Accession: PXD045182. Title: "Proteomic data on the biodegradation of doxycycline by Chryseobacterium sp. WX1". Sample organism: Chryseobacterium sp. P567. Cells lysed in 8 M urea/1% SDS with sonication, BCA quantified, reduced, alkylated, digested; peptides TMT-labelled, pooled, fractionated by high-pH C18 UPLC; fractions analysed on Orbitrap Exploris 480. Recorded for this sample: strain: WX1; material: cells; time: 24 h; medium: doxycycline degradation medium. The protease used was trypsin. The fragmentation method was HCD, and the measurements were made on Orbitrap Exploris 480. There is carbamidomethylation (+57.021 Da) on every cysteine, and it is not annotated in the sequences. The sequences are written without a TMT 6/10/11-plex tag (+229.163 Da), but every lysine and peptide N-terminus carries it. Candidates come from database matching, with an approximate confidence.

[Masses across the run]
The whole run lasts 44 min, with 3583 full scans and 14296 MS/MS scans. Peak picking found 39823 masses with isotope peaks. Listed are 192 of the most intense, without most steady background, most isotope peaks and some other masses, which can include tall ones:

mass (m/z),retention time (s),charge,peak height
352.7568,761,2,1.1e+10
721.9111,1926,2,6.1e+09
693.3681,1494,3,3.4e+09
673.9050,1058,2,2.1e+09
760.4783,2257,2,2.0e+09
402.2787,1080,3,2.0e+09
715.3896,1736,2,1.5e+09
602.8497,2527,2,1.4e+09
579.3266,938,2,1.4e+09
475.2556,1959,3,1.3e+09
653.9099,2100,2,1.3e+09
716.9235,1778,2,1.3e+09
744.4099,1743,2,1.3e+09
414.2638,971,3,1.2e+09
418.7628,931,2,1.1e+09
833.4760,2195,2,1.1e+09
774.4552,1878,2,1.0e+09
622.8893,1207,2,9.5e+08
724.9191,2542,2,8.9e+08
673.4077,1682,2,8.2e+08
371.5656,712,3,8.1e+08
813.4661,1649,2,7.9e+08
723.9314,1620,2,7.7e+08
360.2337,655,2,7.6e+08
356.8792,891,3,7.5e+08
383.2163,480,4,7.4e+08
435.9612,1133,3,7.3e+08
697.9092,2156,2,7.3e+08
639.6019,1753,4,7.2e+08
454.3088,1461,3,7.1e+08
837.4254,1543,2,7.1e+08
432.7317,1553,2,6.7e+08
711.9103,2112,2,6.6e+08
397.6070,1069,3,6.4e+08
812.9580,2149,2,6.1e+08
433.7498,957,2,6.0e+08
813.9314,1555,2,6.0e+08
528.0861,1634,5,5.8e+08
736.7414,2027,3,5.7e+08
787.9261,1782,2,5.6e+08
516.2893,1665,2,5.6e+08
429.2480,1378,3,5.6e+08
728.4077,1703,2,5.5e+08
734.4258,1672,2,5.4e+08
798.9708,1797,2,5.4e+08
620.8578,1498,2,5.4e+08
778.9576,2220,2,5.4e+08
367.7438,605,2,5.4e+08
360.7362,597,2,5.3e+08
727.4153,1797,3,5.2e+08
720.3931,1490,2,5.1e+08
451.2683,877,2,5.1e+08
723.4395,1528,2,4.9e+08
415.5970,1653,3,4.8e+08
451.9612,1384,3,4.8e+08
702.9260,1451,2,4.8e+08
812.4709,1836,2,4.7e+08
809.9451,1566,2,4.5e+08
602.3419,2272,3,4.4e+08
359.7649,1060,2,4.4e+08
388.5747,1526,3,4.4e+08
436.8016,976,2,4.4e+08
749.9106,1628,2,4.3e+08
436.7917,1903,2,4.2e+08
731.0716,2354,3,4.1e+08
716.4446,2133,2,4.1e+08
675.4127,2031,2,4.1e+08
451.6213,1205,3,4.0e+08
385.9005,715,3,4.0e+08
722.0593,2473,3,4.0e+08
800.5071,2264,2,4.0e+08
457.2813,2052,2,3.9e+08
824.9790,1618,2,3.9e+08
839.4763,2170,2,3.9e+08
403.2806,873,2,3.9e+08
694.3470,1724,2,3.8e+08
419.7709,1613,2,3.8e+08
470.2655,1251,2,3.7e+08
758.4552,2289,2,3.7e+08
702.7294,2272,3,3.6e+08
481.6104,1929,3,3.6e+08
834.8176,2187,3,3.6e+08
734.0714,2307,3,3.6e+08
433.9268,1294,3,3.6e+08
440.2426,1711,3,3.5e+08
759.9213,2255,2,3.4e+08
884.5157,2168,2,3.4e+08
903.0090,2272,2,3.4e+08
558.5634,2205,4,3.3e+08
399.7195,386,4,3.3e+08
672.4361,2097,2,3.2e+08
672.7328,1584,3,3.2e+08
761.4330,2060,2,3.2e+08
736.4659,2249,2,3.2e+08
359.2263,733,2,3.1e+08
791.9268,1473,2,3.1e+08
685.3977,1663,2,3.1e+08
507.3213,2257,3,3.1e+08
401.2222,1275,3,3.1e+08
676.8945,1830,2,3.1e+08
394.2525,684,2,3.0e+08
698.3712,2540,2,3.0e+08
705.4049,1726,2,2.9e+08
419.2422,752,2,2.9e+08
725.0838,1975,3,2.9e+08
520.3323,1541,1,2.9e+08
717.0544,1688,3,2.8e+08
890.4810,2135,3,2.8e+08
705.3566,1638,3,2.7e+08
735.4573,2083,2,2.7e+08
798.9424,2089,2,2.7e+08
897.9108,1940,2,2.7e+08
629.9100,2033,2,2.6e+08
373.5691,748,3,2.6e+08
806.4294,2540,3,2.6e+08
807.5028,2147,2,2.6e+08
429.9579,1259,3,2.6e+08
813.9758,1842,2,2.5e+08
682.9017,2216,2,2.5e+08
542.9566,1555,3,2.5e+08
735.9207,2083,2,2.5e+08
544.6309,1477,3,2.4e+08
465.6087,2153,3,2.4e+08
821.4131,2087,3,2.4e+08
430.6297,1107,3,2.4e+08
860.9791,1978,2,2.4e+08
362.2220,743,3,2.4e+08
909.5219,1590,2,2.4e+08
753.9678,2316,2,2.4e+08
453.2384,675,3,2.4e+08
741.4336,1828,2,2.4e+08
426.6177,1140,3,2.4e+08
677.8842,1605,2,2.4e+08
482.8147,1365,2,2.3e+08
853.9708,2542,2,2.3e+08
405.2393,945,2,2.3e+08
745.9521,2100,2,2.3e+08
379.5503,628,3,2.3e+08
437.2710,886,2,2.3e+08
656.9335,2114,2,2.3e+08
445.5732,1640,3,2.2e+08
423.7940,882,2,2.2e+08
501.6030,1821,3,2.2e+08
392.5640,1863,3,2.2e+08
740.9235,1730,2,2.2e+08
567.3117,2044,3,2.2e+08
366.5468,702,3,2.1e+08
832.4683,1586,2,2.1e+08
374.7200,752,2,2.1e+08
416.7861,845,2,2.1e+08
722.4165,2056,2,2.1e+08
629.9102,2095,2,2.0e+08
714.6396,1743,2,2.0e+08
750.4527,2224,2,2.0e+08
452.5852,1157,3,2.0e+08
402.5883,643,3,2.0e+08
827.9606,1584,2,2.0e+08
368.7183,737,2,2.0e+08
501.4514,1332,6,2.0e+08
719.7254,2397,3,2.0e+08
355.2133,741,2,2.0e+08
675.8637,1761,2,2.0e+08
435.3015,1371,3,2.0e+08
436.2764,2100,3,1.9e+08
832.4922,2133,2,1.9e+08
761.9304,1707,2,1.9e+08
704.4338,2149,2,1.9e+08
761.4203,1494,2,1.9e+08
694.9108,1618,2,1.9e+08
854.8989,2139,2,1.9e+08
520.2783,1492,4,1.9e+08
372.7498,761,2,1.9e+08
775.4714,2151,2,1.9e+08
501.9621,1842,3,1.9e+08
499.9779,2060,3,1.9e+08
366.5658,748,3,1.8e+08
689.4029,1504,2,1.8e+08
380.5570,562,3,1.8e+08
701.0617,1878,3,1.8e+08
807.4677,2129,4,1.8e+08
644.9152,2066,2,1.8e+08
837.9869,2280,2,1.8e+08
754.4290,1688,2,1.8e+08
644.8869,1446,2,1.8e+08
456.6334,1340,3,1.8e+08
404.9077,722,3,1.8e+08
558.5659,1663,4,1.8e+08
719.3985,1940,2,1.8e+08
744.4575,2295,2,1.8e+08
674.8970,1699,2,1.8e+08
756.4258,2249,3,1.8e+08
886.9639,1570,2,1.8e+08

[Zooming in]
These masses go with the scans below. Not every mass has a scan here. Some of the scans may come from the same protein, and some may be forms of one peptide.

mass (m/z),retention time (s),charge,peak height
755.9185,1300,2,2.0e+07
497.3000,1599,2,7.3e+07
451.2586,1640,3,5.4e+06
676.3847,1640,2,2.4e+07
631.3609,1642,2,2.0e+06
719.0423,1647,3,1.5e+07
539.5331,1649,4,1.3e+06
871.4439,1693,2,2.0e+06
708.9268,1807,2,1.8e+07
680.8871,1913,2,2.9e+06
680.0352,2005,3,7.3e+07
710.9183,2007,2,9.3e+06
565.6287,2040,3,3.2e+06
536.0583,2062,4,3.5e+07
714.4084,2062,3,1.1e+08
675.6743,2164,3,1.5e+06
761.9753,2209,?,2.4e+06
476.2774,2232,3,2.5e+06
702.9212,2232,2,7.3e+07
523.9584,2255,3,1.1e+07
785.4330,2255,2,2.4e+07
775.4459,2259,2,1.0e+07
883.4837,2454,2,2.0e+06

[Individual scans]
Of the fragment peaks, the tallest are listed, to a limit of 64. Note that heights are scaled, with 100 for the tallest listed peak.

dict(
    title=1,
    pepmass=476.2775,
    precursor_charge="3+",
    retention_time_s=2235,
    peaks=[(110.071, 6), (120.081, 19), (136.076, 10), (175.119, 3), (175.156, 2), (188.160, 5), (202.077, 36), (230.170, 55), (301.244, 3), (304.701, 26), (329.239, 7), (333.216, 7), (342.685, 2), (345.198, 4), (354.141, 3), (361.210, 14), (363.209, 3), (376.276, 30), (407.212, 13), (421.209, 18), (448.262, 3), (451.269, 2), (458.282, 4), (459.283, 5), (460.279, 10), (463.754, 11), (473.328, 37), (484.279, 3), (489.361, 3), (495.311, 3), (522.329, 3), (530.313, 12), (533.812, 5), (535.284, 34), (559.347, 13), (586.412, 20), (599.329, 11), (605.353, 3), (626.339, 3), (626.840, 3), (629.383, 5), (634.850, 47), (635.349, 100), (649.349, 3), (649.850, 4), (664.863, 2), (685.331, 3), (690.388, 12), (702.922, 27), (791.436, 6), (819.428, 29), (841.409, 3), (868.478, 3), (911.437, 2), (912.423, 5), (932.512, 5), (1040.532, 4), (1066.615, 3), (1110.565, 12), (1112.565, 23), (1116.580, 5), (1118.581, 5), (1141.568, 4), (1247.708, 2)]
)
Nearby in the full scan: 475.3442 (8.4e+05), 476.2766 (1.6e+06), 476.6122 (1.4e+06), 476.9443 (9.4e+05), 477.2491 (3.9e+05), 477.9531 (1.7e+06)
Best candidate: MVVMEIPK plus a sodium ion in place of a proton (+21.982 Da), site not determined (highly likely)
Protein: Polyribonucleotide nucleotidyltransferase (pnp, A0A411DQJ8, Chryseobacterium indologenes)
Peak annotations: 230.170 is cleaved tag; 333.216 is a1; 361.210 is b1; 376.276 is y1; 460.279 is b2; 473.328 is y2; 484.279 is y6 2+; 533.812 is y7 2+; 559.347 is b3; 586.412 is y3; 690.388 is b4; 841.409 is b5; 868.478 is y5; 1066.615 is y7

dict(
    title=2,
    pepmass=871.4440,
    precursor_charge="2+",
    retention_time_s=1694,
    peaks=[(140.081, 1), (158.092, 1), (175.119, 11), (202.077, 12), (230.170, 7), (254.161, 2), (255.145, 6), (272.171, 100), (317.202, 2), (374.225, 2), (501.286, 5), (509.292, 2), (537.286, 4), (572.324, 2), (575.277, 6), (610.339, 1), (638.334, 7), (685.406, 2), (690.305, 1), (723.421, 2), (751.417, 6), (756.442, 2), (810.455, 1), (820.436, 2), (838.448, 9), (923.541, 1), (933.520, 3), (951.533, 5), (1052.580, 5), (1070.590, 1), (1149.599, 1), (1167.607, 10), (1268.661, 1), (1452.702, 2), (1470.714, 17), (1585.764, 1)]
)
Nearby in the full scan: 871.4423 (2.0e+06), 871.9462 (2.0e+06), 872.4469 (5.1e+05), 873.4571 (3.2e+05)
Best candidate: SGYTLSLTN[Deamidated]TSDPR (almost certain)
Protein: a variant or close relative of L-lysine-epsilon aminotransferase (EU348_22120, A0A411DTT3, Chryseobacterium indologenes)
Peak annotations: 158.092 is y1-NH3; 175.119 is y1; 230.170 is cleaved tag; 254.161 is y2-H2O; 255.145 is y2-NH3; 272.171 is y2; 317.202 is b1; 374.225 is b2; 509.292 is a3; 537.286 is b3; 575.277 is y5; 610.339 is a4; 638.334 is b4; 690.305 is y6; 723.421 is a5; 751.417 is b5; 810.455 is a6; 820.436 is b6-H2O; 838.448 is b6; 923.541 is a7; 933.520 is b7-H2O; 951.533 is b7; 1052.580 is b8; 1149.599 is b9-H2O; 1167.607 is b9; 1268.661 is b10; 1452.702 is b12-H2O; 1470.714 is b12

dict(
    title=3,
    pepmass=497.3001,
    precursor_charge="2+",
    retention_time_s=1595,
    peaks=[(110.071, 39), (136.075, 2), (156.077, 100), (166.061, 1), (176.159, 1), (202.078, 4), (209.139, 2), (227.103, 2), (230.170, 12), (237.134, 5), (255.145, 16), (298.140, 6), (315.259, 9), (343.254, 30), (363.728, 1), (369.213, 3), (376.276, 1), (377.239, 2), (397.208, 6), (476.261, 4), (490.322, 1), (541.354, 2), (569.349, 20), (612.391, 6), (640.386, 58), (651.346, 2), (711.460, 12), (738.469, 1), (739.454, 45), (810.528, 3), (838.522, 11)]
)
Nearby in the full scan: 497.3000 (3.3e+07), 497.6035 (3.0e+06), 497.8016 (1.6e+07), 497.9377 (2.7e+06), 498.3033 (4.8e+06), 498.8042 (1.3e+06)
Best candidate: LPEAVVH (highly likely)
Protein: YchF/TatD family DNA exonuclease (EU348_14450, A0A411DPN8, Chryseobacterium indologenes)
Peak annotations: 110.071 is immonium H; 156.077 is y1; 227.103 is int PE; 230.170 is cleaved tag; 237.134 is y2-H2O; 255.145 is y2; 298.140 is int PEA; 315.259 is a1; 343.254 is b1; 397.208 is int PEAV; 541.354 is a3; 569.349 is b3; 612.391 is a4; 640.386 is b4; 651.346 is y6; 711.460 is a5; 739.454 is b5; 810.528 is a6; 838.522 is b6

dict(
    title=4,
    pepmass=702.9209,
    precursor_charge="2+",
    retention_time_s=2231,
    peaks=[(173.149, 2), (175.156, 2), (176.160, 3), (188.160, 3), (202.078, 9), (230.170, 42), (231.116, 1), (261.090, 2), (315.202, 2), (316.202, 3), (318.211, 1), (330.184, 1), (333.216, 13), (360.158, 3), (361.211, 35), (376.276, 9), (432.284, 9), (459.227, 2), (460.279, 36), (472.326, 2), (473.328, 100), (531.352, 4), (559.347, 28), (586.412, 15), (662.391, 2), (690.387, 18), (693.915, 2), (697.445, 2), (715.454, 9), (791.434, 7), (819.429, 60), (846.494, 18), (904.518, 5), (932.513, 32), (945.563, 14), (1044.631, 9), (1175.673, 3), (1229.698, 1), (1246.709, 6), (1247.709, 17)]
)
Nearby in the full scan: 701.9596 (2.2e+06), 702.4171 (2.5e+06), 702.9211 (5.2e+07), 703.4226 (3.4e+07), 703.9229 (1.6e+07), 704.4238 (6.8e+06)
Against scan 1, the neutral mass is about 21.98 Da lighter. Recurring here: scan 1's b1, b2, b3, b4, y1, y2 and y3. Moved by the same mass: scan 1's b5 to 819.429, y5 to 846.494, y7 to 1044.631.
Best candidate: MVVMEIPK (almost certain)
Protein: Polyribonucleotide nucleotidyltransferase (pnp, A0A411DQJ8, Chryseobacterium indologenes)
Peak annotations: 230.170 is cleaved tag; 231.116 is int VM; 261.090 is int ME; 330.184 is int VVM; 333.216 is a1; 360.158 is int VME; 361.211 is b1; 376.276 is y1; 432.284 is a2; 459.227 is int VVME; 460.279 is b2; 473.328 is y2; 531.352 is a3; 559.347 is b3; 586.412 is y3; 662.391 is a4; 690.387 is b4; 693.915 is precursor-H2O 2+; 697.445 is y4-H2O; 715.454 is y4; 791.434 is a5; 819.429 is b5; 846.494 is y5; 904.518 is a6; 932.513 is b6; 945.563 is y6; 1044.631 is y7

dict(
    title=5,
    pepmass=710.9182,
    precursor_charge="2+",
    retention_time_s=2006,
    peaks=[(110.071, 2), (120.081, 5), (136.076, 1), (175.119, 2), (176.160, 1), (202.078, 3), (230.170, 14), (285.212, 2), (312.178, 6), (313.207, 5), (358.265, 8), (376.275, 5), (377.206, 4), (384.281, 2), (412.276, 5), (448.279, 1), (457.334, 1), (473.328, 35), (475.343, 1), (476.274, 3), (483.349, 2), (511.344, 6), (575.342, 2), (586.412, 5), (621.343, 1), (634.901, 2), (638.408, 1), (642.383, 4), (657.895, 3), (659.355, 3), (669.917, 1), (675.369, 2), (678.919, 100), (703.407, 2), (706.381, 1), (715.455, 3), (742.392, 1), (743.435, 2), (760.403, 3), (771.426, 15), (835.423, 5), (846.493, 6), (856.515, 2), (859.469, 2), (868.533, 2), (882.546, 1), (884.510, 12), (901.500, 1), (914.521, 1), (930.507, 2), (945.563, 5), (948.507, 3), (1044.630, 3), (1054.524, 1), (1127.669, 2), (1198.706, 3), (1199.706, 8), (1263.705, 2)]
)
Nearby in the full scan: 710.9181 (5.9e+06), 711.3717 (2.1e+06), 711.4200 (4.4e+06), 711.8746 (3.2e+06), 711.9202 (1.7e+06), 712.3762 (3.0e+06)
Against scan 4, this peptide measures about 15.99 Da heavier. Shared peaks include that scan's y1, y2, y3, y4, y5, y6 and y7. Moved by the same mass: scan 4's b1 to 377.206, b2 to 476.274, b3 to 575.342, b4 to 706.381, b5 to 835.423.
Best candidate: M[Oxidation]VVMEIPK (almost certain)
Protein: Polyribonucleotide nucleotidyltransferase (pnp, A0A411DQJ8, Chryseobacterium indologenes)
Peak annotations: 230.170 is cleaved tag; 358.265 is y1-H2O; 376.275 is y1; 377.206 is b1; 412.276 is b2-CH4SO; 448.279 is a2; 473.328 is y2; 476.274 is b2; 511.344 is b3-CH4SO; 575.342 is b3; 586.412 is y3; 642.383 is b4-CH4SO; 678.919 is precursor-CH4SO 2+; 706.381 is b4; 715.455 is y4; 771.426 is b5-CH4SO; 835.423 is b5; 846.493 is y5; 884.510 is b6-CH4SO; 930.507 is b6-H2O; 945.563 is y6; 948.507 is b6; 1044.630 is y7

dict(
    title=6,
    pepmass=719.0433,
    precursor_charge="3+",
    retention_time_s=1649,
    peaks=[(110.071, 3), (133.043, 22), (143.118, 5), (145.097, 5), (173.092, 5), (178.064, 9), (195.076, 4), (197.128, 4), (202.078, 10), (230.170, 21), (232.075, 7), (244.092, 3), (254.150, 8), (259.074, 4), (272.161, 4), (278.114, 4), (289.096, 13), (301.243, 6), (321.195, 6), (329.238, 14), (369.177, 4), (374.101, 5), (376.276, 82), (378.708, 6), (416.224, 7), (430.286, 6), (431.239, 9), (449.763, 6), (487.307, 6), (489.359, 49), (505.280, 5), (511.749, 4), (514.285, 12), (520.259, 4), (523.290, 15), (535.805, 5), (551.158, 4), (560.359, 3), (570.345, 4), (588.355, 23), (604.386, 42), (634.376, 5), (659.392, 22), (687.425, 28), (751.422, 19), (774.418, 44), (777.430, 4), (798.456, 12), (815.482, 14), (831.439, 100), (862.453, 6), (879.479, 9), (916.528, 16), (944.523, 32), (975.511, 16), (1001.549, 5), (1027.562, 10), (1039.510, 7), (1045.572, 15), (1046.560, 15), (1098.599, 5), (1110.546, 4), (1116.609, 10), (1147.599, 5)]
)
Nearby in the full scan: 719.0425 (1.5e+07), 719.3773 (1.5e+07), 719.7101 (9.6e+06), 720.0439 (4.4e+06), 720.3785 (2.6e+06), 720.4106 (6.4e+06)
Best candidate: VTGTADGITACQM[Oxidation]DIK (almost certain)
Protein: Polyribonucleotide nucleotidyltransferase (pnp, A0A411DQJ8, Chryseobacterium indologenes)
Peak annotations: 133.043 is immonium C(cam); 145.097 is int TA-CO; 173.092 is int TA; 230.170 is cleaved tag; 232.075 is int AC; 244.092 is int ADG; 254.150 is int GIT-H2O; 272.161 is int GIT; 289.096 is int CQ; 301.243 is a1; 329.238 is b1; 376.276 is y1; 430.286 is b2; 431.239 is y5-H2O 2+; 487.307 is b3; 489.359 is y2; 511.749 is y6-NH3 2+; 520.259 is y6 2+; 551.158 is int CQM[Oxidation]D; 560.359 is a4; 570.345 is b4-H2O; 588.355 is b4; 604.386 is y3; 659.392 is b5; 687.425 is y4-CH4SO; 751.422 is y4; 774.418 is b6; 815.482 is y5-CH4SO; 831.439 is b7; 862.453 is y5-NH3; 879.479 is y5; 916.528 is a8; 944.523 is b8; 975.511 is y6-CH4SO; 1027.562 is b9-H2O; 1039.510 is y6; 1045.572 is b9; 1098.599 is b10-H2O; 1110.546 is y7; 1116.609 is b10; 1147.599 is y8-CH4SO

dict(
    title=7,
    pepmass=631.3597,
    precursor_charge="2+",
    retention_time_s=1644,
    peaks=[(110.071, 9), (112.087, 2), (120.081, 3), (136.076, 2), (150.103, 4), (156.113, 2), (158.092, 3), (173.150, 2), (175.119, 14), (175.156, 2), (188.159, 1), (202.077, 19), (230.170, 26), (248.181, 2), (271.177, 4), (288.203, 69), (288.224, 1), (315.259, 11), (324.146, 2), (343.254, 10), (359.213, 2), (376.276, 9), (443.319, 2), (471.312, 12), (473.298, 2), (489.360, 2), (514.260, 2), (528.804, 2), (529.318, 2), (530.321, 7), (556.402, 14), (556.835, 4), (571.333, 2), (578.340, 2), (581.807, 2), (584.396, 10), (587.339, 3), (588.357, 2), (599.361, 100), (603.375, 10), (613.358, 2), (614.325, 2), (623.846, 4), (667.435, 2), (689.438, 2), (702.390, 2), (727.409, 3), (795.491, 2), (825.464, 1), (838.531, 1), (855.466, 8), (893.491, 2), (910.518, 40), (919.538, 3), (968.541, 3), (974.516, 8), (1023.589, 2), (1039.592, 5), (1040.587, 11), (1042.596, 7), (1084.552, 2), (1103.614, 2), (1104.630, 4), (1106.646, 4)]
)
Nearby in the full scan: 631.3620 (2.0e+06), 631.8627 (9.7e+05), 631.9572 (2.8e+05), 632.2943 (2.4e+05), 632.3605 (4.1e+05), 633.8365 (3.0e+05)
Best candidate: IQIM[Oxidation]QDLR (more likely than not)
Protein: UvrABC system protein B (uvrB, A0A411DPH1, Chryseobacterium indologenes), if the peptide is right
Peak annotations: 112.087 is immonium R-NH3; 158.092 is y1-NH3; 175.119 is y1; 230.170 is cleaved tag; 271.177 is y2-NH3; 288.203 is y2; 315.259 is a1; 343.254 is b1; 443.319 is a2; 471.312 is b2; 514.260 is y4-NH3; 556.402 is a3; 584.396 is b3; 599.361 is precursor-CH4SO 2+; 614.325 is y5-CH4SO; 667.435 is b4-CH4SO; 727.409 is y6-CH4SO; 795.491 is b5-CH4SO; 855.466 is y7-CH4SO; 910.518 is b6-CH4SO; 974.516 is b6

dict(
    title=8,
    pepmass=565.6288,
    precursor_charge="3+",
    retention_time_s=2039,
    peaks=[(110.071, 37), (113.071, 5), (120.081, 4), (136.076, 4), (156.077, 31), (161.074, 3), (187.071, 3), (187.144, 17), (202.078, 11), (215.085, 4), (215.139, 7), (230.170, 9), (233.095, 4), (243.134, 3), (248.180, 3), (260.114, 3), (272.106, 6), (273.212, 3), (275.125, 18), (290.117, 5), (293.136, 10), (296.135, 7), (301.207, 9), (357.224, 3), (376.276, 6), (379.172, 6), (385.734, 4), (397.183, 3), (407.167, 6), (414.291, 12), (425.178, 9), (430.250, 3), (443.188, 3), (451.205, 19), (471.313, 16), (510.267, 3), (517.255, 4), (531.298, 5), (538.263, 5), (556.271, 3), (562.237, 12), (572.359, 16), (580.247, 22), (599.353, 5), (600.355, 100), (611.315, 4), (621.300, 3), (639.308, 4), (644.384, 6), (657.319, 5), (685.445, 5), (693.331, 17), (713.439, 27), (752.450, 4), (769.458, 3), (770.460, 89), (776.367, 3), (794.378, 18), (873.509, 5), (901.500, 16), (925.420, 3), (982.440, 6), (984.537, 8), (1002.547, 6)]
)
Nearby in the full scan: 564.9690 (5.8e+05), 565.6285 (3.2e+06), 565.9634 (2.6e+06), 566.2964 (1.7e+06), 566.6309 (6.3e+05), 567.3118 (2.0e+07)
Best candidate: ALGELGMTLEGTHH (almost certain)
Protein: Exonuclease domain-containing protein (EG352_19355, A0AAD0Z3X7, Chryseobacterium indologenes)
Peak annotations: 110.071 is immonium H; 156.077 is y1; 187.071 is int GE; 187.144 is int TL-CO; 215.085 is int MT-H2O; 215.139 is int TL; 230.170 is cleaved tag; 233.095 is int MT; 243.134 is int EL; 272.106 is int GMT-H2O; 273.212 is a1; 275.125 is y2-H2O; 290.117 is int GMT; 293.136 is y2; 296.135 is int GTH; 301.207 is b1; 414.291 is b2; 425.178 is int EGTH; 451.205 is y4; 471.313 is b3; 562.237 is y5-H2O; 572.359 is a4; 580.247 is y5; 600.355 is b4; 685.445 is a5; 693.331 is y6; 713.439 is b5; 752.450 is b6-H2O; 770.460 is b6; 776.367 is y7-H2O; 794.378 is y7; 873.509 is a7; 901.500 is b7; 925.420 is y8; 982.440 is y9; 984.537 is b8-H2O; 1002.547 is b8

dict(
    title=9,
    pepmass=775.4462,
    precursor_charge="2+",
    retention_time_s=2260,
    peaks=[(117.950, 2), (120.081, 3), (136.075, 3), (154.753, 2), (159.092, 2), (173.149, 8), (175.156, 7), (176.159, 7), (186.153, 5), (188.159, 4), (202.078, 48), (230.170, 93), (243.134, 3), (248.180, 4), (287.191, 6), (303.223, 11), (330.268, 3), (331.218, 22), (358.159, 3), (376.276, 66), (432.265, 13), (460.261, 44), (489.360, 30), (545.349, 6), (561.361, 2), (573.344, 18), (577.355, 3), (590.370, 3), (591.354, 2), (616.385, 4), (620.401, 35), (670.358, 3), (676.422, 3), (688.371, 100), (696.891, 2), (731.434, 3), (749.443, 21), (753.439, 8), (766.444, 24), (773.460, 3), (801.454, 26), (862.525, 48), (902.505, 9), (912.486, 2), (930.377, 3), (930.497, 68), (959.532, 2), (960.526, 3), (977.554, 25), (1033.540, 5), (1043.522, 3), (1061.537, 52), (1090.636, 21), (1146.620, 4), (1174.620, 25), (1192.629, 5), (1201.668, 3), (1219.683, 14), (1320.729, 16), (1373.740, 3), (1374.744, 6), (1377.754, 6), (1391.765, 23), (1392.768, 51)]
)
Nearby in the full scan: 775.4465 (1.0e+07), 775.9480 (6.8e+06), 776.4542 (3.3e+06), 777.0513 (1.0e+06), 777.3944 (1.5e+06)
Best candidate: TELDLEMIK (almost certain)
Protein: UvrABC system protein B (uvrB, A0A411DPH1, Chryseobacterium indologenes)
Peak annotations: 230.170 is cleaved tag; 243.134 is int EL; 303.223 is a1; 331.218 is b1; 358.159 is int ELD; 376.276 is y1; 432.265 is a2; 460.261 is b2; 489.360 is y2; 545.349 is a3; 573.344 is b3; 620.401 is y3; 670.358 is b4-H2O; 688.371 is b4; 731.434 is y4-H2O; 749.443 is y4; 766.444 is precursor-H2O 2+; 773.460 is a5; 801.454 is b5; 862.525 is y5; 902.505 is a6; 912.486 is b6-H2O; 930.497 is b6; 960.526 is y6-NH3; 977.554 is y6; 1033.540 is a7; 1043.522 is b7-H2O; 1061.537 is b7; 1090.636 is y7; 1146.620 is a8; 1174.620 is b8; 1201.668 is y8-H2O; 1219.683 is y8

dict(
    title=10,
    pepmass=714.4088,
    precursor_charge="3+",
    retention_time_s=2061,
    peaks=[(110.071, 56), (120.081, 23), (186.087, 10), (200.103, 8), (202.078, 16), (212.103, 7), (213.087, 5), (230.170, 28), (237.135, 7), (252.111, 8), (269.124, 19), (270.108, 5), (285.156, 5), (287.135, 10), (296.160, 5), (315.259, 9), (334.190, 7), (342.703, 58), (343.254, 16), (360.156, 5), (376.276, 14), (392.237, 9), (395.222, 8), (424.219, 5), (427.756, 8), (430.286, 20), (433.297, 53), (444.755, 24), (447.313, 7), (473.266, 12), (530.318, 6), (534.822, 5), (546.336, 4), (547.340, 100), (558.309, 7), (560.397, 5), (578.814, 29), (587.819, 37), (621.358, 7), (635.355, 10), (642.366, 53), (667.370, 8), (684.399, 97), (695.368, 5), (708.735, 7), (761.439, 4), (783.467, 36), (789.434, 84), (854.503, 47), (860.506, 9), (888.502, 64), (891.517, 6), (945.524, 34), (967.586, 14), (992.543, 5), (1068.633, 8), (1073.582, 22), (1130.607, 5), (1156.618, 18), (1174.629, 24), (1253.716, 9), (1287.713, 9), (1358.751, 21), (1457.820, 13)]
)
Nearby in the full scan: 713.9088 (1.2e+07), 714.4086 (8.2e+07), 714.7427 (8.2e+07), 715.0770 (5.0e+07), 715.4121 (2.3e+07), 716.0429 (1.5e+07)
Best candidate: ISPDFVGQTIAVHNGK (almost certain)
Protein: Small ribosomal subunit protein uS19 (rpsS, A0A0N0IVC5, Chryseobacterium indologenes)
Peak annotations: 110.071 is immonium H; 120.081 is immonium F; 186.087 is int GQ; 213.087 is int PD; 230.170 is cleaved tag; 237.135 is int VH; 252.111 is int HN; 269.124 is int GQT-H2O; 285.156 is int VGQ; 287.135 is int GQT; 315.259 is a1; 334.190 is y4-NH3 2+; 342.703 is y4 2+; 343.254 is b1; 360.156 is int PDF; 376.276 is y1; 392.237 is y5 2+; 427.756 is y6 2+; 430.286 is b2; 433.297 is y2; 530.318 is y3-NH3; 534.822 is y8 2+; 547.340 is y3; 642.366 is b4; 667.370 is y4-NH3; 684.399 is y4; 708.735 is precursor-NH3 3+; 761.439 is a5; 783.467 is y5; 789.434 is b5; 854.503 is y6; 860.506 is a6; 888.502 is b6; 945.524 is b7; 967.586 is y7; 1068.633 is y8; 1073.582 is b8; 1156.618 is b9-H2O; 1174.629 is b9; 1253.716 is y10; 1287.713 is b10; 1358.751 is b11; 1457.820 is b12

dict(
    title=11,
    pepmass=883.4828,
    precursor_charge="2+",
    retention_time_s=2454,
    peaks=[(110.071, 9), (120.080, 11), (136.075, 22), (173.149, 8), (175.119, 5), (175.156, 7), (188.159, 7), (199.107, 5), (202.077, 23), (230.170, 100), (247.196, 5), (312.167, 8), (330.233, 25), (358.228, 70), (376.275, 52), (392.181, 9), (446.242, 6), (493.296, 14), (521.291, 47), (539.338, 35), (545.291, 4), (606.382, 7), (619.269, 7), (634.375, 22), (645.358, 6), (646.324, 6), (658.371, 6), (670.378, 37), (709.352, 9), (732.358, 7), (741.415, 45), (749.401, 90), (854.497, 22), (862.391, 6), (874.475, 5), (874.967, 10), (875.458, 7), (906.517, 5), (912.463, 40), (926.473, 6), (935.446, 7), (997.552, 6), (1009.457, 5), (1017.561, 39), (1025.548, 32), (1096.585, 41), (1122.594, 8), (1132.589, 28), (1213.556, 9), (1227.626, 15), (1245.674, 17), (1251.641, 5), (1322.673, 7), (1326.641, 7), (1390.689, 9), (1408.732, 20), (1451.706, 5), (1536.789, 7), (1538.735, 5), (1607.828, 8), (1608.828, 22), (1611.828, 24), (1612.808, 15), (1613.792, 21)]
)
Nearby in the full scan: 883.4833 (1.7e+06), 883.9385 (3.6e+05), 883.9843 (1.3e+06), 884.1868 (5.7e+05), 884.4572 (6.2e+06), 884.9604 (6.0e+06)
Best candidate: QYIDYLAMYK (almost certain)
Protein: beta-N-acetylhexosaminidase (EU348_08710, A0A411DLK2, Chryseobacterium indologenes)
Peak annotations: 136.075 is immonium Y; 230.170 is cleaved tag; 330.233 is a1; 358.228 is b1; 376.275 is y1; 392.181 is int YID; 493.296 is a2; 521.291 is b2; 539.338 is y2; 606.382 is a3; 634.375 is b3; 670.378 is y3; 741.415 is y4; 749.401 is b4; 854.497 is y5; 874.475 is precursor-H2O 2+; 874.967 is precursor-NH3 2+; 912.463 is b5; 997.552 is a6; 1017.561 is y6; 1025.548 is b6; 1096.585 is b7; 1132.589 is y7; 1227.626 is b8; 1245.674 is y8; 1390.689 is b9; 1408.732 is y9

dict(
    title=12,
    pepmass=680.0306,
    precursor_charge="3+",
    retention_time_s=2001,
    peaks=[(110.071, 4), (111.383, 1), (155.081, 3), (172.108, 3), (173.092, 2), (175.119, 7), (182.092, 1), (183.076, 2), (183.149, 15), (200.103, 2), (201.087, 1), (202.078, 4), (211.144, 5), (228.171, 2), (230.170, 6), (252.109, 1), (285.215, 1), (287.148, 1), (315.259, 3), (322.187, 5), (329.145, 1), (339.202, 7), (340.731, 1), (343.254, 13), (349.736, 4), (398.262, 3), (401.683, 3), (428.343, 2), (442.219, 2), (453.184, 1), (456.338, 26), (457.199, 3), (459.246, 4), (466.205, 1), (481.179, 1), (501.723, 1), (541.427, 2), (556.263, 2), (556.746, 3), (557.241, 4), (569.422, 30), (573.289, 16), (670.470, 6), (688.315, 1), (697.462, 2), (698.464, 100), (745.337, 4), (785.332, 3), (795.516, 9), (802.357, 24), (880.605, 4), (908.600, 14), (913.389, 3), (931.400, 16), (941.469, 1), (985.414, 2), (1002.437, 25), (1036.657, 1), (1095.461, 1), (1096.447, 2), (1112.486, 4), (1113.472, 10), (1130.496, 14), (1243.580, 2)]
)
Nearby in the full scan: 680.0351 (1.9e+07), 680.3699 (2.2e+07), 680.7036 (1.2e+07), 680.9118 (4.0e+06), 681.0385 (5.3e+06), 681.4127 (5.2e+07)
Best candidate: IIIEPIQAEGGDNHFR (highly likely)
Protein: L-lysine-epsilon aminotransferase (EU348_22120, A0A411DTT3, Chryseobacterium indologenes)
Peak annotations: 110.071 is immonium H; 172.108 is int QA-CO; 173.092 is int AE-CO; 175.119 is y1; 183.076 is int AE-H2O; 183.149 is int PI-CO; 200.103 is int QA; 201.087 is int AE; 211.144 is int PI; 230.170 is cleaved tag; 252.109 is int NH; 287.148 is y4 2+; 315.259 is a1; 322.187 is y2; 329.145 is int QAE; 339.202 is int PIQ; 343.254 is b1; 401.683 is y7 2+; 428.343 is a2; 442.219 is y3-NH3; 456.338 is b2; 457.199 is y8-H2O 2+; 459.246 is y3; 466.205 is y8 2+; 501.723 is y9 2+; 541.427 is a3; 556.263 is y4-NH3; 556.746 is y10-H2O 2+; 557.241 is y10-NH3 2+; 569.422 is b3; 573.289 is y4; 670.470 is a4; 688.315 is y5; 698.464 is b4; 745.337 is y6; 785.332 is y7-NH3; 795.516 is b5; 802.357 is y7; 880.605 is a6; 908.600 is b6; 913.389 is y8-H2O; 931.400 is y8; 985.414 is y9-NH3; 1002.437 is y9; 1036.657 is b7; 1112.486 is y10-H2O; 1113.472 is y10-NH3; 1130.496 is y10; 1243.580 is y11

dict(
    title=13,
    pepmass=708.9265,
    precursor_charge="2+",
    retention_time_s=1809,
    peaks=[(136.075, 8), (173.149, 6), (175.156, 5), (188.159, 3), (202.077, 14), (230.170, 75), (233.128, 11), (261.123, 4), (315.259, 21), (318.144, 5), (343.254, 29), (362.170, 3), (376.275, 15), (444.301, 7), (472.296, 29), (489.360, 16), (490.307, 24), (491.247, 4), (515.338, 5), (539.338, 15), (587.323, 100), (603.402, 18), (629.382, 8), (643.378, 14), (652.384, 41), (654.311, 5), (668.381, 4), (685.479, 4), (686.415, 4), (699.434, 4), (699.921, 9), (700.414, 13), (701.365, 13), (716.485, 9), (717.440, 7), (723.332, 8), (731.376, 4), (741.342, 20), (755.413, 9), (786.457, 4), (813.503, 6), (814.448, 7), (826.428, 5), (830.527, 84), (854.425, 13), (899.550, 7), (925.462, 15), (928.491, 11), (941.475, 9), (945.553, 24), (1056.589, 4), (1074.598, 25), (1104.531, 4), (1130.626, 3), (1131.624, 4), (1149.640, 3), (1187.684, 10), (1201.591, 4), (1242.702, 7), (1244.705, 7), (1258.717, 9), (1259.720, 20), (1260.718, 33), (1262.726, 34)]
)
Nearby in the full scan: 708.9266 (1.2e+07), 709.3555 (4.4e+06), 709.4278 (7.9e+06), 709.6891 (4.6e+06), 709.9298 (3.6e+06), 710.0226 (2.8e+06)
Best candidate: IEN[Deamidated]NINKI (almost certain)
Protein: a variant or close relative of L-lysine-epsilon aminotransferase (EU348_22120, A0A411DTT3, Chryseobacterium indologenes)
Peak annotations: 230.170 is cleaved tag; 315.259 is a1; 343.254 is b1; 444.301 is a2; 472.296 is b2; 489.360 is y2; 587.323 is b3; 603.402 is y3; 643.378 is b7 2+; 699.434 is int NINK; 699.921 is precursor-H2O 2+; 700.414 is precursor-NH3 2+; 701.365 is b4; 716.485 is y4; 786.457 is a5; 813.503 is y5-NH3; 814.448 is b5; 830.527 is y5; 928.491 is b6; 945.553 is y6; 1056.589 is y7-H2O; 1074.598 is y7

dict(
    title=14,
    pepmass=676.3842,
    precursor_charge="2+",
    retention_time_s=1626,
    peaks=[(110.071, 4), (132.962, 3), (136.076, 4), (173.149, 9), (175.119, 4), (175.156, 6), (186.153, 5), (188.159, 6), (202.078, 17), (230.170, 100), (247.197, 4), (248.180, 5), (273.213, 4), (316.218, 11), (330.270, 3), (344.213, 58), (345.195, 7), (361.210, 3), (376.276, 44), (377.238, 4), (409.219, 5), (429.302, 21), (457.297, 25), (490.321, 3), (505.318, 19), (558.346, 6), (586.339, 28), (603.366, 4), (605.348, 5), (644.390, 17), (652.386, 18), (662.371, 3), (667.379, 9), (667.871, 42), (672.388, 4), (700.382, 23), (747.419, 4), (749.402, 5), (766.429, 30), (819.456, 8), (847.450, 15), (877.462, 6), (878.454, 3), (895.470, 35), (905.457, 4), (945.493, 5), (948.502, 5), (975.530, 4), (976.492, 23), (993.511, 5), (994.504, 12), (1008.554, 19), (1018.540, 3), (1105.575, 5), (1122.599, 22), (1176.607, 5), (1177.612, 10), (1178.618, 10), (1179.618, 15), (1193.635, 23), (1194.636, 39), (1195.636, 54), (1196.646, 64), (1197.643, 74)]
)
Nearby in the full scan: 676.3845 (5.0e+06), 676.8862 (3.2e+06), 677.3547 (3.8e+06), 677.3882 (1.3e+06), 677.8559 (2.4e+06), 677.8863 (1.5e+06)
Best candidate: NIENFEK (highly likely)
Protein: NAD(P)H-dependent oxidoreductase (EU348_14035, A0A411DPF3, Chryseobacterium indologenes)
Peak annotations: 230.170 is cleaved tag; 316.218 is a1; 344.213 is b1; 376.276 is y1; 429.302 is a2; 457.297 is b2; 505.318 is y2; 558.346 is a3; 586.339 is b3; 652.386 is y3; 667.379 is precursor-H2O 2+; 667.871 is precursor-NH3 2+; 672.388 is a4; 700.382 is b4; 749.402 is y4-NH3; 766.429 is y4; 819.456 is a5; 847.450 is b5; 877.462 is y5-H2O; 895.470 is y5; 948.502 is a6; 976.492 is b6; 1008.554 is y6

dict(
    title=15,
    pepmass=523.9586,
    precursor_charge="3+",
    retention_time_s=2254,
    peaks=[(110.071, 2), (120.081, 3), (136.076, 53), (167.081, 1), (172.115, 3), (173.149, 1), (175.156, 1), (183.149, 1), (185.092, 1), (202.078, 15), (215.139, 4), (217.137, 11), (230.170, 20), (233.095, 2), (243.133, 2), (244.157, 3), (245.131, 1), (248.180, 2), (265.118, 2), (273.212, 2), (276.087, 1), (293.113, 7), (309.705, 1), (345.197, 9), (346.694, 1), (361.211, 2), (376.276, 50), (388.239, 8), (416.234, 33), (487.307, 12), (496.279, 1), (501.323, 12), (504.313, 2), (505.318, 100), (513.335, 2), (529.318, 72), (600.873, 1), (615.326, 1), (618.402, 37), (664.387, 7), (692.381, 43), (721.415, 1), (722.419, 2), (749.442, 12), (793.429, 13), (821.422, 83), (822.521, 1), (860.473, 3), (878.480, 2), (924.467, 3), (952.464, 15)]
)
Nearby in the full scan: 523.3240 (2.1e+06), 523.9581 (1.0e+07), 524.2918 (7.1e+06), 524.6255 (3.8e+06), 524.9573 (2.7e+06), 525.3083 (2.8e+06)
Best candidate: DAIYEMIEK (almost certain)
Protein: Nicotinamidase (EU348_10830, A0A411DMQ0, Chryseobacterium indologenes)
Peak annotations: 136.076 is immonium Y; 215.139 is int IE-CO; 217.137 is int MI-CO; 230.170 is cleaved tag; 243.133 is int IE; 244.157 is y2-H2O 2+; 245.131 is int MI; 265.118 is int YE-CO; 293.113 is int YE; 309.705 is y3 2+; 345.197 is b1; 376.276 is y1; 388.239 is a2; 416.234 is b2; 487.307 is y2-H2O; 501.323 is a3; 505.318 is y2; 529.318 is b3; 618.402 is y3; 664.387 is a4; 692.381 is b4; 749.442 is y4; 793.429 is a5; 821.422 is b5; 860.473 is y5-H2O; 878.480 is y5; 924.467 is a6; 952.464 is b6

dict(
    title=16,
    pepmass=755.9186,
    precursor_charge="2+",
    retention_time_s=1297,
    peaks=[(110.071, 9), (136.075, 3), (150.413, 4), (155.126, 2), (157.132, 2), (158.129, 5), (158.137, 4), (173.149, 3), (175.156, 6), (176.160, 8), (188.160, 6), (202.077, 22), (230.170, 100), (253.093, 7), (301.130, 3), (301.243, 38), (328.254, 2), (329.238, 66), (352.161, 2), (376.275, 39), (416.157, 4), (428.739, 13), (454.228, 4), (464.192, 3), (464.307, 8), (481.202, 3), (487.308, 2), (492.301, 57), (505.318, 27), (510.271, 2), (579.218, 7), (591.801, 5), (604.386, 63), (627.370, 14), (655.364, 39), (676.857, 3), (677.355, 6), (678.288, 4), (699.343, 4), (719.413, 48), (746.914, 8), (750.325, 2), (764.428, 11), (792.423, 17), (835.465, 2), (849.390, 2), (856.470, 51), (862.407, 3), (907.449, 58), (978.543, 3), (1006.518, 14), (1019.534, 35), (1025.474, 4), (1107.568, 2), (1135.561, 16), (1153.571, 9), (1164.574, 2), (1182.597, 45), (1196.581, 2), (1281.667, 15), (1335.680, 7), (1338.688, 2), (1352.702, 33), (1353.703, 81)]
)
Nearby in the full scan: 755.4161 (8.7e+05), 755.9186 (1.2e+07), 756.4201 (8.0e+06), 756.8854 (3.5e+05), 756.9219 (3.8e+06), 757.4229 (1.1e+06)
Best candidate: VYYHDVEK (almost certain)
Protein: Polyribonucleotide nucleotidyltransferase (pnp, A0A411DQJ8, Chryseobacterium indologenes)
Peak annotations: 110.071 is immonium H; 136.075 is immonium Y; 230.170 is cleaved tag; 253.093 is int HD; 301.130 is int YH; 301.243 is a1; 329.238 is b1; 352.161 is int HDV; 376.275 is y1; 416.157 is int YHD; 428.739 is y5 2+; 454.228 is b5 2+; 464.192 is int YYH; 464.307 is a2; 481.202 is int HDVE; 487.308 is y2-H2O; 492.301 is b2; 505.318 is y2; 510.271 is y6 2+; 579.218 is int YYHD; 591.801 is y7 2+; 604.386 is y3; 627.370 is a3; 655.364 is b3; 719.413 is y4; 746.914 is precursor-H2O 2+; 764.428 is a4; 792.423 is b4; 856.470 is y5; 907.449 is b5; 1006.518 is b6; 1019.534 is y6; 1107.568 is a7; 1135.561 is b7; 1182.597 is y7

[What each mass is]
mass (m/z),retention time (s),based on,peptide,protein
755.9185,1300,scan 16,VYYHDVEK,pnp
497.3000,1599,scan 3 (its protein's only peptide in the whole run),LPEAVVH,YchF/TatD family DNA exonuclease (A0A411DPN8) (rests on one peptide)
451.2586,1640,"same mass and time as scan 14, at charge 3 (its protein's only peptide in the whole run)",NIENFEK,NAD(P)H-dependent oxidoreductase (A0A411DPF3) (rests on one peptide)
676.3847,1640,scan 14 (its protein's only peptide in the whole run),NIENFEK,NAD(P)H-dependent oxidoreductase (A0A411DPF3) (rests on one peptide)
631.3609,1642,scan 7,IQIM[Oxidation]QDLR (uncertain),"uvrB, if the peptide is right"
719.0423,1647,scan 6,VTGTADGITACQM[Oxidation]DIK,pnp
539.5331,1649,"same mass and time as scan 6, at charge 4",VTGTADGITACQM[Oxidation]DIK,pnp
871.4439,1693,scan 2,SGYTLSLTN[Deamidated]TSDPR,a variant or close relative of L-lysine-epsilon aminotransferase (A0A411DTT3)
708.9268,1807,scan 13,IEN[Deamidated]NINKI,a variant or close relative of L-lysine-epsilon aminotransferase (A0A411DTT3)
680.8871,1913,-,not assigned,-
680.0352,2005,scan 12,IIIEPIQAEGGDNHFR,L-lysine-epsilon aminotransferase (A0A411DTT3)
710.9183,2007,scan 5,M[Oxidation]VVMEIPK,pnp
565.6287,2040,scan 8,ALGELGMTLEGTHH,Exonuclease domain-containing protein (A0AAD0Z3X7)
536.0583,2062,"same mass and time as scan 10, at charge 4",ISPDFVGQTIAVHNGK,rpsS
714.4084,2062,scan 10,ISPDFVGQTIAVHNGK,rpsS
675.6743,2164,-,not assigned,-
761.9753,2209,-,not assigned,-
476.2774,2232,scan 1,"MVVMEIPK plus a sodium ion in place of a proton (+21.982 Da), site not determined",pnp
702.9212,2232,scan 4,MVVMEIPK,pnp
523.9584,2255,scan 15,DAIYEMIEK,Nicotinamidase (A0A411DMQ0)
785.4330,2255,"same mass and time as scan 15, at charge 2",DAIYEMIEK,Nicotinamidase (A0A411DMQ0)
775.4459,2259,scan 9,TELDLEMIK,uvrB
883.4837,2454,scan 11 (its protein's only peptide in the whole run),QYIDYLAMYK,beta-N-acetylhexosaminidase (A0A411DLK2) (rests on one peptide)

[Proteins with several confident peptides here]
- Scans 1, 4, 5, 6 and 16: 3 peptides of Polyribonucleotide nucleotidyltransferase (pnp, A0A411DQJ8, Chryseobacterium indologenes). These scans cover residues 303-310, 503-518 and 563-570 of its 751 residues.
- Scans 2, 12 and 13: 3 peptides of L-lysine-epsilon aminotransferase (EU348_22120, A0A411DTT3, Chryseobacterium indologenes) or of its close relatives.